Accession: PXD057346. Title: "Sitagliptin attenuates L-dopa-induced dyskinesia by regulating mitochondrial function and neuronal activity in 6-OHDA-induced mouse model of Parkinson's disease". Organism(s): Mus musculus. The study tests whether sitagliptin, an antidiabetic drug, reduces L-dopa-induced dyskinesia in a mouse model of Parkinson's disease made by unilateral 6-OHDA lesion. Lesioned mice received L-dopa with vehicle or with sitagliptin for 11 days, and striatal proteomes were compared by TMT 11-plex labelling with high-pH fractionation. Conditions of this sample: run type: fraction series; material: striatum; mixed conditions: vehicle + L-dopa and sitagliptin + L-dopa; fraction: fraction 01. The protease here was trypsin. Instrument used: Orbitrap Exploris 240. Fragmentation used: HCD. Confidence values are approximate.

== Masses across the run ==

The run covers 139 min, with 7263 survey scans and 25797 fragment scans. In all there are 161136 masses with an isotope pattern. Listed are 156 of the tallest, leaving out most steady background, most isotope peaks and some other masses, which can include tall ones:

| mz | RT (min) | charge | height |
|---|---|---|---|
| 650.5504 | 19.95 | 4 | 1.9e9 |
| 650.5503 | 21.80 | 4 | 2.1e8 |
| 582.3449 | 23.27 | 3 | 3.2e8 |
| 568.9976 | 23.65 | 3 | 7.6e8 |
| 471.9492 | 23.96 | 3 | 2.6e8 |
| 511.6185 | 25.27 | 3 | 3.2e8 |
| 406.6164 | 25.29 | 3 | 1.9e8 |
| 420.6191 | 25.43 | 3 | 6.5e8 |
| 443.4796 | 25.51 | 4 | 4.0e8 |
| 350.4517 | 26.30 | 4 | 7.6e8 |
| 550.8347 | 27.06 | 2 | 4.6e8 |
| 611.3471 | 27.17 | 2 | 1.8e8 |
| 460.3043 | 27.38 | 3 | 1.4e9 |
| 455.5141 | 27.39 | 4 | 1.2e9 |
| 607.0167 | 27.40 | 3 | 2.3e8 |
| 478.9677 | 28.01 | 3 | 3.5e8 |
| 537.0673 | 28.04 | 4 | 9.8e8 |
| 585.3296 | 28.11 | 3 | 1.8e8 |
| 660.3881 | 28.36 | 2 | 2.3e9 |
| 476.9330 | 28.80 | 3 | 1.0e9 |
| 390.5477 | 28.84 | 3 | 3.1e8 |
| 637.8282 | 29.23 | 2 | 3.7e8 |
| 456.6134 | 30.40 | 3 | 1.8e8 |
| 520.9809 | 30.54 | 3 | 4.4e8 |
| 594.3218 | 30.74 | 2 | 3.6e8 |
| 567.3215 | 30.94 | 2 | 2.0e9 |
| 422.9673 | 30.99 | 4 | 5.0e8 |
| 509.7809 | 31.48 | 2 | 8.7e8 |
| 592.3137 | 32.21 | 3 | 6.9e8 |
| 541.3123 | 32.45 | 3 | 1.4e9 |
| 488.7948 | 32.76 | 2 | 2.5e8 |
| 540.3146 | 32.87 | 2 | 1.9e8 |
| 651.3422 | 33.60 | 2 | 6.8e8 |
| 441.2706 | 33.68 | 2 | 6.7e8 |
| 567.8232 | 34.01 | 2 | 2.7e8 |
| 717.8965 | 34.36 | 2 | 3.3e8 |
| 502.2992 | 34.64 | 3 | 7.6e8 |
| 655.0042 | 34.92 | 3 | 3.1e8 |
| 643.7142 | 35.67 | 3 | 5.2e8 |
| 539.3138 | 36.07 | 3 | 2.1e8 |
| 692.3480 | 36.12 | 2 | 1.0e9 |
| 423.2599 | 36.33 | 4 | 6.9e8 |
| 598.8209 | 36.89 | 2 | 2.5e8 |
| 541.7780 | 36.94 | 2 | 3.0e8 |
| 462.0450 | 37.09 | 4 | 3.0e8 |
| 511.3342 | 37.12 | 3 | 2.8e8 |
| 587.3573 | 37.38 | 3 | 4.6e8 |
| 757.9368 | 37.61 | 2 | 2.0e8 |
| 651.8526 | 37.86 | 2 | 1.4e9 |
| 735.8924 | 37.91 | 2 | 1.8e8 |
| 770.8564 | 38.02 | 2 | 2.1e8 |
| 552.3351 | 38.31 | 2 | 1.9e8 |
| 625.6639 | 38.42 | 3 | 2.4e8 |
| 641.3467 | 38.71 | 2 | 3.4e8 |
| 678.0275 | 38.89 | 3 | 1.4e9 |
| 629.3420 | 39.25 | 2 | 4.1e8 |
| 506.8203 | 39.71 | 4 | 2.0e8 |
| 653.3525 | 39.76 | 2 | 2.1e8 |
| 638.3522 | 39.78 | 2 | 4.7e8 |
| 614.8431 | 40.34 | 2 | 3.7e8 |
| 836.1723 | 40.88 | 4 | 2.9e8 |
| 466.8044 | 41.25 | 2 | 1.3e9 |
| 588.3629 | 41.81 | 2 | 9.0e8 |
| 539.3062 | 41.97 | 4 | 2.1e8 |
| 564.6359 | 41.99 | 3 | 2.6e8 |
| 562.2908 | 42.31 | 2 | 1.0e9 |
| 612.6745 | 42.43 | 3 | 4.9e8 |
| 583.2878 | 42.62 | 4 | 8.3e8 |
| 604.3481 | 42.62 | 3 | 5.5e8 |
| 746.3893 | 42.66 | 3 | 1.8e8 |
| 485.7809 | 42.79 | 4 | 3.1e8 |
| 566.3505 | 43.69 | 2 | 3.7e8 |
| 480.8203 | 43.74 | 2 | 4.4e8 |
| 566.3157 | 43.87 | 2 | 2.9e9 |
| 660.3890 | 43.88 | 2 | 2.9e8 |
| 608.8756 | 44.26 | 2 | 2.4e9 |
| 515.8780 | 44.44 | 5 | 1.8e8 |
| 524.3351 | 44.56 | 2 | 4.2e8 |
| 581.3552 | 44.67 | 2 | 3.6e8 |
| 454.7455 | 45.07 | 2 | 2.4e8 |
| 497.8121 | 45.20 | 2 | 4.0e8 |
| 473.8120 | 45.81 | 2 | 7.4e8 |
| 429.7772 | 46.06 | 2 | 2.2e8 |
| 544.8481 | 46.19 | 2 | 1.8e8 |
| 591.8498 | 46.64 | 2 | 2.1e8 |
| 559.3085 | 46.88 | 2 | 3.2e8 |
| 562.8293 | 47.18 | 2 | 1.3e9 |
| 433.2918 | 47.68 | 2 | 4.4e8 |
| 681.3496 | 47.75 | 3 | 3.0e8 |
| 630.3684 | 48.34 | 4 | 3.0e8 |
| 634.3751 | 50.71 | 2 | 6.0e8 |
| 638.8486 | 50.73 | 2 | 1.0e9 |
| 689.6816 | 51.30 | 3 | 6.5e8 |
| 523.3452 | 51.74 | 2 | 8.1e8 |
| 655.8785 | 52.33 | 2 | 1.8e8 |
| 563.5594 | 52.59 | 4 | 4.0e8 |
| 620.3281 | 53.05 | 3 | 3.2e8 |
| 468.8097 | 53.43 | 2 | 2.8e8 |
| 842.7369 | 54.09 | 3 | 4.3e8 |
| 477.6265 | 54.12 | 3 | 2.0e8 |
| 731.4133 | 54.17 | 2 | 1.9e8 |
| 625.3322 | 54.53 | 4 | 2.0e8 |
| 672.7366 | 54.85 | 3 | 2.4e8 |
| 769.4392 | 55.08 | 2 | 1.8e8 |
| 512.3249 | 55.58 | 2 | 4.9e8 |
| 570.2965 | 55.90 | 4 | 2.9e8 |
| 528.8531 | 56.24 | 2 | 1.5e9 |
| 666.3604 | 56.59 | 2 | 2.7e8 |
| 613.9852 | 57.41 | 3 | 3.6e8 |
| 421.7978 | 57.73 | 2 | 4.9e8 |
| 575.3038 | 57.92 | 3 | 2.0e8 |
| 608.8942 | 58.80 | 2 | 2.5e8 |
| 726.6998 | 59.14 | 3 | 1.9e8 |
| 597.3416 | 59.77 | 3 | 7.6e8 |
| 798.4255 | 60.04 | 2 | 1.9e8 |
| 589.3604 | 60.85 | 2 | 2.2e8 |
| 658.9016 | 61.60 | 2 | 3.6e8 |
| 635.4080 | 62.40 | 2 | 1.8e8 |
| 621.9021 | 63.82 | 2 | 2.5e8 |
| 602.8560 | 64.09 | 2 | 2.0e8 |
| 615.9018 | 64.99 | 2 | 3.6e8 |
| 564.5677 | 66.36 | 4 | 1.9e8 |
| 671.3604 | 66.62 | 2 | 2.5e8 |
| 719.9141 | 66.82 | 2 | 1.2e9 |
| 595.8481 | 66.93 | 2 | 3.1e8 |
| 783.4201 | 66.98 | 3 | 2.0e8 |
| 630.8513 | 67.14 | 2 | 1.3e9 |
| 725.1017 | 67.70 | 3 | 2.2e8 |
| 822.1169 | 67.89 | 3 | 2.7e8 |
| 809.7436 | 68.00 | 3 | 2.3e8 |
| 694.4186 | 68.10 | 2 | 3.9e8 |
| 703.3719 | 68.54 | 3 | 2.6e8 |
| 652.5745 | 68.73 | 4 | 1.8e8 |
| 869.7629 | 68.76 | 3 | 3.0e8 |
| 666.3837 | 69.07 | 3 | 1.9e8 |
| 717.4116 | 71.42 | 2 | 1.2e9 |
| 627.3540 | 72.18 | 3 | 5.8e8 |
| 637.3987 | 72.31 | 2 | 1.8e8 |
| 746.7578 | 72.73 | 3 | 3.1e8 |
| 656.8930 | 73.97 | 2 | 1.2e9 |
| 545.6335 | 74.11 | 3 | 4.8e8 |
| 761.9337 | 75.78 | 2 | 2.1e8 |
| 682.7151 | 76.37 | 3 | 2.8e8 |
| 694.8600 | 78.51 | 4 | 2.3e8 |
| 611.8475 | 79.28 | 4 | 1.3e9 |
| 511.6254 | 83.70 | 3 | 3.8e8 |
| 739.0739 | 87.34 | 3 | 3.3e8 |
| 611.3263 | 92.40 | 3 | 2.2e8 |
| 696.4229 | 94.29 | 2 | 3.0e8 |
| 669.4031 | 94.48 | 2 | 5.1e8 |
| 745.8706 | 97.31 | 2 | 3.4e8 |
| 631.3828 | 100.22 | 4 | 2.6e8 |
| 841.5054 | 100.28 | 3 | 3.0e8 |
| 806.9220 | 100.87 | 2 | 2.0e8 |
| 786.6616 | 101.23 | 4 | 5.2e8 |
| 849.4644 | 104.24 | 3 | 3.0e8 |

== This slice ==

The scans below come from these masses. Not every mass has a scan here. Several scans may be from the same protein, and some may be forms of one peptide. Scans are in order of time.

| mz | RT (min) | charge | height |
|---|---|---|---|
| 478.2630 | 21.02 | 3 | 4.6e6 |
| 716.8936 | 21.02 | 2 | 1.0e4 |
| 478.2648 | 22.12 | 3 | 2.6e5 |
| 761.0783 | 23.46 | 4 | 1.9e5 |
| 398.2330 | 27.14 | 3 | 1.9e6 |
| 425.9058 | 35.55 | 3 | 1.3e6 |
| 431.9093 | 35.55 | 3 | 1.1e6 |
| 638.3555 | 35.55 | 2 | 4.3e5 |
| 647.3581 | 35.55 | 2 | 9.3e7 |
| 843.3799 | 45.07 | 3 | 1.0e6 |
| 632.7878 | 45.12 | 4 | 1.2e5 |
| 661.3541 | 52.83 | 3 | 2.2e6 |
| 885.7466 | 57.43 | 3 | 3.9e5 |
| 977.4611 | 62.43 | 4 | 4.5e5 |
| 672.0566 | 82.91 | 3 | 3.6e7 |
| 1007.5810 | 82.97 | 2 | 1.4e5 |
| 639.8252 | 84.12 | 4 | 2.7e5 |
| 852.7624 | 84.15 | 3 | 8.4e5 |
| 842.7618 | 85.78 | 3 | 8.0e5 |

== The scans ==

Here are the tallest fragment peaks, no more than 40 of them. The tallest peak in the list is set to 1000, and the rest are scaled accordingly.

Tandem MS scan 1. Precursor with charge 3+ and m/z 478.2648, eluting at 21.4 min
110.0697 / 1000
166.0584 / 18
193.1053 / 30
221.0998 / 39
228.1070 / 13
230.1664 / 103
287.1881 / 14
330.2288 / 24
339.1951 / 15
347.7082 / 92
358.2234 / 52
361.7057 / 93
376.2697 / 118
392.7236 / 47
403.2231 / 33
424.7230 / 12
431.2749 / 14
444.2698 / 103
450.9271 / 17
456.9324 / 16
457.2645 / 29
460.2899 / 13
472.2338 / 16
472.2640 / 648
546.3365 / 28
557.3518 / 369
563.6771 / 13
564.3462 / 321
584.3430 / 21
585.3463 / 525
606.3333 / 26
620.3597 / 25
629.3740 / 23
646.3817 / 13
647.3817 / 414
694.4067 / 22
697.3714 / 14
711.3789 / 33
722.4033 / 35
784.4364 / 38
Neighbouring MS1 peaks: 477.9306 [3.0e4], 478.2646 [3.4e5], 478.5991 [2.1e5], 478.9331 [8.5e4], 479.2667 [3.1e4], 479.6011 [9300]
Ions assigned:
110.07 Imm-H
230.17 intact tag
287.19 b_1
330.23 a_2
358.22 b_2
361.71 b_5²⁺
376.27 y_1
392.72 y_5-CH4SO²⁺
424.72 y_5²⁺
444.27 a_3
456.93 parent-CH4SO³⁺
460.29 y_2-NH3
472.26 b_3
546.34 y_3-H2O
557.35 a_4
564.35 y_3
585.35 b_4
647.38 y_4-CH4SO
694.41 a_5
711.38 y_4
722.40 b_5
784.44 y_5-CH4SO
Proposed peptide: (+229.16)-GANIHM(+15.99)STK(+229.16) (99%)

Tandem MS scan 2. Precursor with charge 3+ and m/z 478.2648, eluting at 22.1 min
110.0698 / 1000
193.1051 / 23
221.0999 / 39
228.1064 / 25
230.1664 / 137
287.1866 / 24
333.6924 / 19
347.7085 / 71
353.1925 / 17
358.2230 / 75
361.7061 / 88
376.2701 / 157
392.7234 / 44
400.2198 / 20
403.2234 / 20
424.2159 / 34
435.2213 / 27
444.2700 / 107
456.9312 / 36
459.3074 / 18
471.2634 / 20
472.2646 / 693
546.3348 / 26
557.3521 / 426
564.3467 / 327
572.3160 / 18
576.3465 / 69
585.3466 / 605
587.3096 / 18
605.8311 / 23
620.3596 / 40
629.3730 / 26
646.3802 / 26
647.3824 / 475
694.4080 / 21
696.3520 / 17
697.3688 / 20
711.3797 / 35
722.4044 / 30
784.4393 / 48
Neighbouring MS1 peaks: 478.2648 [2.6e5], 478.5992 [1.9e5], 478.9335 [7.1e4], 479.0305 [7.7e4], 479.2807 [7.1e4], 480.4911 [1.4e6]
The same precursor as scan 1. Recurring here: that scan's b_2, b_3, b_4, b_5, b_5²⁺, y_1, y_3 and y_4.
Ions assigned:
110.07 Imm-H
230.17 intact tag
287.19 b_1
353.19 b_5-NH3²⁺
358.22 b_2
361.71 b_5²⁺
376.27 y_1
435.22 b_6²⁺
444.27 a_3
456.93 parent-CH4SO³⁺
459.31 y_2-H2O
472.26 b_3
546.33 y_3-H2O
557.35 a_4
564.35 y_3
585.35 b_4
647.38 y_4-CH4SO
694.41 a_5
711.38 y_4
722.40 b_5
784.44 y_5-CH4SO
Proposed peptide: (+229.16)-GANIHM(+15.99)STK(+229.16) (99%)

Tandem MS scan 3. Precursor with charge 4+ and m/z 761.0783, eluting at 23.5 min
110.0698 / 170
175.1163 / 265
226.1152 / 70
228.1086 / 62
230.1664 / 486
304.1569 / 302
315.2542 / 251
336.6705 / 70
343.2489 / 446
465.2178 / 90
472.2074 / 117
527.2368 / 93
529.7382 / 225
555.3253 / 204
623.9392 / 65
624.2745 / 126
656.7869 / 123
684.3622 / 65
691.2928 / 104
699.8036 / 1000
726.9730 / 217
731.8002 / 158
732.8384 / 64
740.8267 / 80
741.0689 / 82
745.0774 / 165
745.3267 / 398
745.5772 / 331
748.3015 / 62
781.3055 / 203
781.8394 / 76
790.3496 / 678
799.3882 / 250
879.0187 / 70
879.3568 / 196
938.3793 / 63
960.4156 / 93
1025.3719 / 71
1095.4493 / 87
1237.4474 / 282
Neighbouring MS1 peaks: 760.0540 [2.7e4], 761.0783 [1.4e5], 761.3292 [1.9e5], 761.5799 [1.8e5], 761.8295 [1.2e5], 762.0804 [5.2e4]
Ions assigned:
110.07 Imm-H
175.12 y_1
230.17 intact tag
304.16 y_2
315.25 a_1
343.25 b_1
472.21 int. DRAE
527.24 b_12³⁺
555.33 b_3
684.36 b_4
699.80 y_11-CH4SO²⁺
731.80 y_11²⁺
732.84 b_11²⁺
745.08 parent-CH4SO⁴⁺
745.33 parent-CH4SO⁴⁺ iso1
745.58 parent-CH4SO⁴⁺ iso2
748.30 y_18³⁺
781.84 b_12-NH3²⁺
790.35 b_12²⁺
799.39 b_5
960.42 b_15²⁺
Proposed peptide: (+229.16)-IPDEN(+0.98)GHDRAEDPQDEQERM(+15.99)EER (90%)

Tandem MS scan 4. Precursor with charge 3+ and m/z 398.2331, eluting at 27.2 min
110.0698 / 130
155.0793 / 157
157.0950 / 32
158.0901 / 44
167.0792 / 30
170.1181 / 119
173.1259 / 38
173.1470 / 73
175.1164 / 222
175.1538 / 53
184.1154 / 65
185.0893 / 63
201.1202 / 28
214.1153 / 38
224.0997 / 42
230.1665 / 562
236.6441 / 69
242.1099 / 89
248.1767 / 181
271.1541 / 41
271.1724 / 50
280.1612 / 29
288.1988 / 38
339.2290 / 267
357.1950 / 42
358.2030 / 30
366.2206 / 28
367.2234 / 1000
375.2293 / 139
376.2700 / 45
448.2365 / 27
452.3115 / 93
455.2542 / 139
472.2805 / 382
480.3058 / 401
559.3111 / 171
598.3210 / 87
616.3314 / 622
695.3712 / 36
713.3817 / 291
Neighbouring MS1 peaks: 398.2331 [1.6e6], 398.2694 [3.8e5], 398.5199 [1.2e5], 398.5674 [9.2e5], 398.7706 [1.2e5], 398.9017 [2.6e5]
Ions assigned:
110.07 Imm-H
155.08 int. PG
157.10 int. SP-CO
158.09 y_1-NH3
167.08 int. SP-H2O
173.13 int. SI-CO
175.12 y_1
184.12 b_1²⁺
185.09 int. SP
201.12 int. SI
224.10 int. PGS-H2O
230.17 intact tag
236.64 y_4²⁺
242.11 int. PGS
271.15 y_5-H2O²⁺
271.17 y_2-NH3
280.16 y_5²⁺
288.20 y_2
339.23 a_1
357.20 y_7²⁺
358.20 y_3-NH3
367.22 b_1
375.23 y_3
452.31 a_2
455.25 y_4-NH3
472.28 y_4
480.31 b_2
559.31 y_5
598.32 y_6-H2O
616.33 y_6
695.37 y_7-H2O
713.38 y_7
Proposed peptide: (+229.16)-HLPGSPSIR (99%)

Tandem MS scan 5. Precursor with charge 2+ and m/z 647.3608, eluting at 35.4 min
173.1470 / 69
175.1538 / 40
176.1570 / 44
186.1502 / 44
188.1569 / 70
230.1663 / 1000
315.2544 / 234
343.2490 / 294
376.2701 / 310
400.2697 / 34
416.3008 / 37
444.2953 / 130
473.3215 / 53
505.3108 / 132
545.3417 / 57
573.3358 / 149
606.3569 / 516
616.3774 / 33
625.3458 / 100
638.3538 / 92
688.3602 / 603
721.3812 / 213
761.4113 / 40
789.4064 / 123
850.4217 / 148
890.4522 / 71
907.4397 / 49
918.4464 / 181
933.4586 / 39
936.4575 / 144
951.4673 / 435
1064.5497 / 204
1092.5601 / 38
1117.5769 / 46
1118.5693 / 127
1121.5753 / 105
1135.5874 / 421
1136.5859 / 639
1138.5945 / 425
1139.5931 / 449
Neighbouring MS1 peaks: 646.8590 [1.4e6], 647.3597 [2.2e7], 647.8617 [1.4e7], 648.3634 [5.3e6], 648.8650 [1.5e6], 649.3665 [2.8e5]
Ions assigned:
230.17 intact tag
315.25 a_1
343.25 b_1
376.27 y_1
416.30 a_2
444.30 b_2
505.31 y_2
545.34 a_3
573.34 b_3
606.36 y_3
638.35 parent-H2O²⁺
688.36 b_4
721.38 y_4
761.41 a_5
789.41 b_5
850.42 y_5
890.45 a_6
918.45 b_6
933.46 y_6-H2O
951.47 y_6
Proposed peptide: (+229.16)-LTEDTEK(+229.16) (99%)

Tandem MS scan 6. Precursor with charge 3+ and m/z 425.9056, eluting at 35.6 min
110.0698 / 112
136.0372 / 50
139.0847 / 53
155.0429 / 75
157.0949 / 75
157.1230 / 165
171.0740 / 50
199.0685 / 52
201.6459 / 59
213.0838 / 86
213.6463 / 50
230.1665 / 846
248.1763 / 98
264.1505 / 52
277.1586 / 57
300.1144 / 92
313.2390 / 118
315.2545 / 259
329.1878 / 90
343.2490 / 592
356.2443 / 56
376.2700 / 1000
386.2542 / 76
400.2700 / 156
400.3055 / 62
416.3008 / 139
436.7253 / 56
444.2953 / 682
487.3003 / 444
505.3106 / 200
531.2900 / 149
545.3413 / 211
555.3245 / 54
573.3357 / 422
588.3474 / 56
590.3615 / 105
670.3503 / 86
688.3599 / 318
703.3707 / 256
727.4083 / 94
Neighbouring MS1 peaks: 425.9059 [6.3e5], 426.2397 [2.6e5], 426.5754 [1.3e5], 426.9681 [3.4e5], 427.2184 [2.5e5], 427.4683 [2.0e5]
Against scan 5, this peptide measures about 18.01 Da lighter. Shared peaks include that scan's b_1, b_2, b_3, b_4, y_1 and y_2. Shifted by that mass: scan 5's y_3 to 588.35, y_4 to 703.37.
Ions assigned:
171.07 int. DT(-18.01)-CO
199.07 int. DT(-18.01)
213.08 int. T(-18.01)E
230.17 intact tag
315.25 a_1
343.25 b_1
376.27 y_1
416.30 a_2
444.30 b_2
487.30 y_2-H2O
505.31 y_2
545.34 a_3
555.32 b_3-H2O
573.34 b_3
588.35 y_3
670.35 b_4-H2O
688.36 b_4
703.37 y_4
Proposed peptide: (+229.16)-LTEDT(-18.01)EK(+229.16) (85%)

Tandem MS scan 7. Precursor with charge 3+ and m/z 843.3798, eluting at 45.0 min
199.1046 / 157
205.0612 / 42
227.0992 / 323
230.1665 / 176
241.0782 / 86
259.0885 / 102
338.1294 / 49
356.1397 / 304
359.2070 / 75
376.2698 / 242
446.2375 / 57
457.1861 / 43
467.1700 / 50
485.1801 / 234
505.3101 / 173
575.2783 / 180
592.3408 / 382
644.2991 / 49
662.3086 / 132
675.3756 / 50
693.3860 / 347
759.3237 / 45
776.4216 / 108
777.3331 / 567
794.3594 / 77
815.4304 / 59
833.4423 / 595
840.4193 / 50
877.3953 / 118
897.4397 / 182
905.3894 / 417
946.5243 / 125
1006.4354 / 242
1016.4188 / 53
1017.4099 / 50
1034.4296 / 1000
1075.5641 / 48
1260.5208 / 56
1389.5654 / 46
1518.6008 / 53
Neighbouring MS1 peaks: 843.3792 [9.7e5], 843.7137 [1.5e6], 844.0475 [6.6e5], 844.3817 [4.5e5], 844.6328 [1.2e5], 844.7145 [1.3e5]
Ions assigned:
199.10 int. EP-CO
205.06 int. GM(+15.99)
227.10 int. EP
230.17 intact tag
241.08 int. EE-H2O
259.09 int. EE
338.13 int. EPE-H2O
356.14 int. EPE
359.21 b_1
376.27 y_1
446.24 b_2
485.18 int. EPEE
505.31 y_2
575.28 b_3
592.34 y_3
644.30 b_4-H2O
662.31 b_4
675.38 y_4-H2O
693.39 y_4
759.32 b_5-H2O
776.42 y_5-CH4SO
777.33 b_5
833.44 y_6-CH4SO
840.42 y_5
877.40 a_6
897.44 y_6
905.39 b_6
946.52 y_7-CH4SO
1006.44 a_7
1016.42 b_7-H2O
1017.41 b_7-NH3
1034.43 b_7
1075.56 y_8-CH4SO
1260.52 b_9
1389.57 b_10
1518.60 b_11
Proposed peptide: (+229.16)-ESESDQEPEEEIGM(+15.99)TSEK(+229.16) (99%)

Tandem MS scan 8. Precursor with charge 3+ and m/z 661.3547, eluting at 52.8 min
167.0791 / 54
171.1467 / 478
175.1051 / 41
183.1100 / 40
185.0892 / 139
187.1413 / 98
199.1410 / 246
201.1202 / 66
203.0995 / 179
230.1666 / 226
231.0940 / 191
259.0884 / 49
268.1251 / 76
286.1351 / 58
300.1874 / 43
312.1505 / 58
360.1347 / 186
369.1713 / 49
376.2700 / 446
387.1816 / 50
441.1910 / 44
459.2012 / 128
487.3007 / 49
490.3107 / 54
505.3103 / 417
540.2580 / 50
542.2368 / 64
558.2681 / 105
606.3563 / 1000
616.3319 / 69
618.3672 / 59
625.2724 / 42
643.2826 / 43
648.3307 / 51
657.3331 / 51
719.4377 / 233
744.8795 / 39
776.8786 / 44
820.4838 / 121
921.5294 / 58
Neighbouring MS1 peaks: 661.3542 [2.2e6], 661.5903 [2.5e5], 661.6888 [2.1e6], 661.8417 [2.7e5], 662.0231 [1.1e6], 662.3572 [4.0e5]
Ions assigned:
171.15 a_2
175.11 int. TT-CO
183.11 int. VT-H2O
185.09 int. TT-H2O
199.14 b_2
201.12 int. VT
203.10 int. TT
230.17 intact tag
231.09 int. TE
259.09 int. EE
300.19 b_3
360.13 int. TEE
376.27 y_1
459.20 int. VTEE
487.30 y_2-H2O
505.31 y_2
540.26 b_5-H2O
558.27 b_5
606.36 y_3
657.33 b_6
719.44 y_4
820.48 y_5
921.53 y_6
Proposed peptide: VVTEEVTTTTTTITEK(+229.16) (99%)

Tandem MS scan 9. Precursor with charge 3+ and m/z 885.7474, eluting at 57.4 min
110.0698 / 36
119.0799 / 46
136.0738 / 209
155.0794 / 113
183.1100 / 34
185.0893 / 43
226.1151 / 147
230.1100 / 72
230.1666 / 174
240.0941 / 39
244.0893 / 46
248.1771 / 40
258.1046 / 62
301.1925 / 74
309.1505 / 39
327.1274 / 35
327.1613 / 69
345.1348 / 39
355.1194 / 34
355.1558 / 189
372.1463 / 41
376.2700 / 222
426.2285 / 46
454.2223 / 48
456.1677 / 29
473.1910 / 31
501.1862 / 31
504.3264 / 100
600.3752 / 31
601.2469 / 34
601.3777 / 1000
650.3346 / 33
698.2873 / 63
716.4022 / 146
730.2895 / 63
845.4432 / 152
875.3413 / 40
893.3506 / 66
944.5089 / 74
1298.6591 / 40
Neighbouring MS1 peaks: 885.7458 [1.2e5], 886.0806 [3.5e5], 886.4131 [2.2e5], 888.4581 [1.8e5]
Ions assigned:
136.07 Imm-Y
155.08 int. PG
226.12 int. PQ
230.11 b_2
230.17 intact tag
240.09 int. QE-H2O
244.09 int. QD
258.10 int. QE
301.19 y_3²⁺
327.13 b_3-H2O
327.16 int. TPGA
345.13 b_3
355.16 int. PGAE
372.15 int. QDQ
376.27 y_1
454.22 int. PGAEV
456.17 b_4-NH3
473.19 b_4
501.19 int. DQQE
504.33 y_2
601.25 b_5
601.38 y_3
716.40 y_4
730.29 b_6
845.44 y_5
875.34 b_7-H2O
893.35 b_7
944.51 y_6
1298.66 y_10
Proposed peptide: TQDQQEYYVTTPGAEVEDPQK(+229.16) (99%)

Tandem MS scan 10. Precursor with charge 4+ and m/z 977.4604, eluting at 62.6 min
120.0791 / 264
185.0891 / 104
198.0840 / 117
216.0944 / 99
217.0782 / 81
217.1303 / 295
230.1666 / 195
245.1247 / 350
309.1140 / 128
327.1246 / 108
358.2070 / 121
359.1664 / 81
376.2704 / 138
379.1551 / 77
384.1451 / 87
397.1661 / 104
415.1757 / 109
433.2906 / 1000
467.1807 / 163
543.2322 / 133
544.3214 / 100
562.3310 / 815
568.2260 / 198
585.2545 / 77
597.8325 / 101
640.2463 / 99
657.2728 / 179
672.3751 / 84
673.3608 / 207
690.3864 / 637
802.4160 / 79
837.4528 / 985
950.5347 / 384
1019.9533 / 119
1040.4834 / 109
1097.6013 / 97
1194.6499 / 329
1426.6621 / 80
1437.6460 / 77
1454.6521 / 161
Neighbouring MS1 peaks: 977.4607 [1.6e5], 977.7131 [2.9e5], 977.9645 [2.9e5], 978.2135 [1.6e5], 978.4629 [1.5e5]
Ions assigned:
120.08 Imm-F
198.08 b_2-H2O
216.09 b_2
217.08 int. DT
217.13 int. PF-CO
230.17 intact tag
245.12 int. PF
327.12 b_3-NH3
358.21 int. PFL
359.17 int. NPF
376.27 y_1
384.15 b_4-NH3
415.18 int. TTPD
433.29 y_2
543.23 int. PTSEQ
544.32 y_3-H2O
562.33 y_3
585.25 b_6-H2O
597.83 y_8²⁺
657.27 int. PTSEQN
672.38 y_4-H2O
673.36 y_4-NH3
690.39 y_4
837.45 y_5
950.53 y_6
1019.95 b_20-H2O²⁺
1097.60 y_7
1194.65 y_8
Proposed peptide: QSQGTTPDTTPARTPTEEGTPTSEQNPFLFQEGK(+229.16) (90%)

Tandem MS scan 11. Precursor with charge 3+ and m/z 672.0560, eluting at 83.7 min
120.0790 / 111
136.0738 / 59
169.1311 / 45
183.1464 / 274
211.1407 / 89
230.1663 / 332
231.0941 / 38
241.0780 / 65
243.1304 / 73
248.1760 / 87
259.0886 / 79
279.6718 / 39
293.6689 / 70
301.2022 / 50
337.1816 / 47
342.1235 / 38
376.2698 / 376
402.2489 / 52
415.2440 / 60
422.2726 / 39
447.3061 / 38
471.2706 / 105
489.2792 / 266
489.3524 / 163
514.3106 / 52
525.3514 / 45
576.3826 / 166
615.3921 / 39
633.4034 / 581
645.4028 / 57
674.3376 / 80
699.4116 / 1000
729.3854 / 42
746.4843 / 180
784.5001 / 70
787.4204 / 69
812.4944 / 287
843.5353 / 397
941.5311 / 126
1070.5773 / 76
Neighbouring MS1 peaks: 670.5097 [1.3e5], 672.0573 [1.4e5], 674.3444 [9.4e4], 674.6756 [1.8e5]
Ions assigned:
183.15 int. PL-CO
211.14 int. PL
230.17 intact tag
231.09 int. ET
241.08 int. EE-H2O
243.13 int. IE
259.09 int. EE
301.20 b_1
376.27 y_1
402.25 b_2
422.27 y_6²⁺
471.27 b_3-H2O
489.28 b_3
489.35 y_2
576.38 y_3
615.39 y_4-H2O
633.40 y_4
699.41 b_5
746.48 y_5
784.50 a_6
812.49 b_6
843.54 y_6
941.53 b_7
1070.58 b_8
Proposed peptide: (+229.16)-ATSPLIEETPIGSIK(+229.16) (99%)

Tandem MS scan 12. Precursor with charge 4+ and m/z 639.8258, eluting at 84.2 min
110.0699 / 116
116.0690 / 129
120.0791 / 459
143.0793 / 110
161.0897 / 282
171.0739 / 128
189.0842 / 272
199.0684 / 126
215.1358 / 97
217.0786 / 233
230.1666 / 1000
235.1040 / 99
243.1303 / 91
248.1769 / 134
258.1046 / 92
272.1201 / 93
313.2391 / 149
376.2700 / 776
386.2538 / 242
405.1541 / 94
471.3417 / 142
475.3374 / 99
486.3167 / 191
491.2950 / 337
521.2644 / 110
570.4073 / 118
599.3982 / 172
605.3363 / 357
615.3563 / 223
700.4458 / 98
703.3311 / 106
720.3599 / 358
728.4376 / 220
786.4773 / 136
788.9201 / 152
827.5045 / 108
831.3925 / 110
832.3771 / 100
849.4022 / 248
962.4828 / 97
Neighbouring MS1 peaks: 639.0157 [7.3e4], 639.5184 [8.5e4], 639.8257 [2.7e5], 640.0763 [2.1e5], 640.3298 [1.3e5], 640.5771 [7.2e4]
Ions assigned:
120.08 Imm-F
161.09 a_2
171.07 b_2-H2O
189.08 b_2
199.07 int. TD-H2O
215.14 int. EL-CO
217.08 int. TD
230.17 intact tag
235.10 int. FS
243.13 int. EL
258.10 int. QE
272.12 b_3-H2O
376.27 y_1
405.15 b_4
471.34 int. IK(+229.16)
486.32 int. K(+229.16)Q
491.30 y_2
570.41 int. VIK(+229.16)
599.40 int. IK(+229.16)Q
605.34 y_3
615.36 int. K(+229.16)QE
703.33 y_4-NH3
720.36 y_4
728.44 int. IK(+229.16)QE
788.92 y_9²⁺
831.39 y_5-H2O
832.38 y_5-NH3
849.40 y_5
962.48 y_6
Proposed peptide: TSTDFSEVIK(+229.16)QELEDNDK(+229.16) (99%)

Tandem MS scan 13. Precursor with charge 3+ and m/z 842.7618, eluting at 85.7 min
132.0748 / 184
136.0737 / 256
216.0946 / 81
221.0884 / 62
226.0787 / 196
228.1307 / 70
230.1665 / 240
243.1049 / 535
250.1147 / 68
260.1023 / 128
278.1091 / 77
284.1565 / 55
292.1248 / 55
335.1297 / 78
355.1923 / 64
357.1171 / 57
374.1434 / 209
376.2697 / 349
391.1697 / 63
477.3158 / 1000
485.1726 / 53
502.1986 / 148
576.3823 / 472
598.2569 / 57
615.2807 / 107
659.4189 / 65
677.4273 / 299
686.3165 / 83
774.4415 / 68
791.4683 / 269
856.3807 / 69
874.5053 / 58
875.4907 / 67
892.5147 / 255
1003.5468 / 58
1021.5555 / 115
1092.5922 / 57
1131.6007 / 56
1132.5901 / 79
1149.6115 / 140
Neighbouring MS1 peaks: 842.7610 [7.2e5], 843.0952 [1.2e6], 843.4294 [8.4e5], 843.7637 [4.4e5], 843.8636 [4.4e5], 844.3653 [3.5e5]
Ions assigned:
136.07 Imm-Y
216.09 int. TN
221.09 int. YG
226.08 b_2-NH3
228.13 int. LN
230.17 intact tag
243.10 b_2
250.11 int. NY-CO
260.10 int. QM
278.11 int. NY
292.12 int. YGA
335.13 int. NYG
357.12 b_3-NH3
374.14 b_3
376.27 y_1
477.32 y_2
485.17 b_4-NH3
502.20 b_4
576.38 y_3
598.26 b_5-NH3
615.28 b_5
659.42 y_4-H2O
677.43 y_4
686.32 b_6
774.44 y_5-NH3
791.47 y_5
856.38 b_8-H2O
874.51 y_6-H2O
875.49 y_6-NH3
892.51 y_6
1003.55 y_7-H2O
1021.56 y_7
1092.59 y_8
1131.60 y_9-H2O
1132.59 y_9-NH3
1149.61 y_9
Proposed peptide: NQMQIASTLLNYGAETNTVTK(+229.16) (99%)

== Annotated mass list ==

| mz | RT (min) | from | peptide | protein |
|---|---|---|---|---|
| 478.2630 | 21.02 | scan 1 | (+229.16)-GANIHM(+15.99)STK(+229.16) | Ank2 |
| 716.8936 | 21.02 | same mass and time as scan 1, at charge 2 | (+229.16)-GANIHM(+15.99)STK(+229.16) | Ank2 |
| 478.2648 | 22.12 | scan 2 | (+229.16)-GANIHM(+15.99)STK(+229.16) | Ank2 |
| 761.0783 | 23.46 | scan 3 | (+229.16)-IPDEN(+0.98)GHDRAEDPQDEQERM(+15.99)EER | Ank2 |
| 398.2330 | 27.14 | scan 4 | (+229.16)-HLPGSPSIR | Ank2 |
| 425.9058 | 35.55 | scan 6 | (+229.16)-LTEDT(-18.01)EK(+229.16) | Ank2 |
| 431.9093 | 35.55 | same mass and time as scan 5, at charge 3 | (+229.16)-LTEDTEK(+229.16) | Ank2 |
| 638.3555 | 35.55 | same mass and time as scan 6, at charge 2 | (+229.16)-LTEDT(-18.01)EK(+229.16) | Ank2 |
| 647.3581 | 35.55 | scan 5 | (+229.16)-LTEDTEK(+229.16) | Ank2 |
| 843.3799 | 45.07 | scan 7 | (+229.16)-ESESDQEPEEEIGM(+15.99)TSEK(+229.16) | Ank2 |
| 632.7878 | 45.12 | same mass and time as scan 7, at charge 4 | (+229.16)-ESESDQEPEEEIGM(+15.99)TSEK(+229.16) | Ank2 |
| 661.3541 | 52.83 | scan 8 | VVTEEVTTTTTTITEK(+229.16) | Ank2 |
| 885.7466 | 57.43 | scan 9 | TQDQQEYYVTTPGAEVEDPQK(+229.16) | Ank2 |
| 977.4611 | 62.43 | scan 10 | QSQGTTPDTTPARTPTEEGTPTSEQNPFLFQEGK(+229.16) | Ank2 |
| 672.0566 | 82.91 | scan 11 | (+229.16)-ATSPLIEETPIGSIK(+229.16) | Ank2 |
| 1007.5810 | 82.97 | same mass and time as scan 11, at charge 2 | (+229.16)-ATSPLIEETPIGSIK(+229.16) | Ank2 |
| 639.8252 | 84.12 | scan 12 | TSTDFSEVIK(+229.16)QELEDNDK(+229.16) | Ank2 |
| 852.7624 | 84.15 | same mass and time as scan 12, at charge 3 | TSTDFSEVIK(+229.16)QELEDNDK(+229.16) | Ank2 |
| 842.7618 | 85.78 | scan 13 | NQMQIASTLLNYGAETNTVTK(+229.16) | Ank2 |

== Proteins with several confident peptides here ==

- Scans 1, 2, 3, 4, 5, 6, 7, 8, 9, 10, 11, 12 and 13: 11 peptides of Ankyrin-2 (Ank2, Q8C8R3). These scans cover residues 640-660, 685-693, 815-830, 1425-1442, 1720-1734, 1896-1904, 2095-2112, 2118-2124, 3031-3064, 3503-3525 and 3708-3728 of its 3898 residues.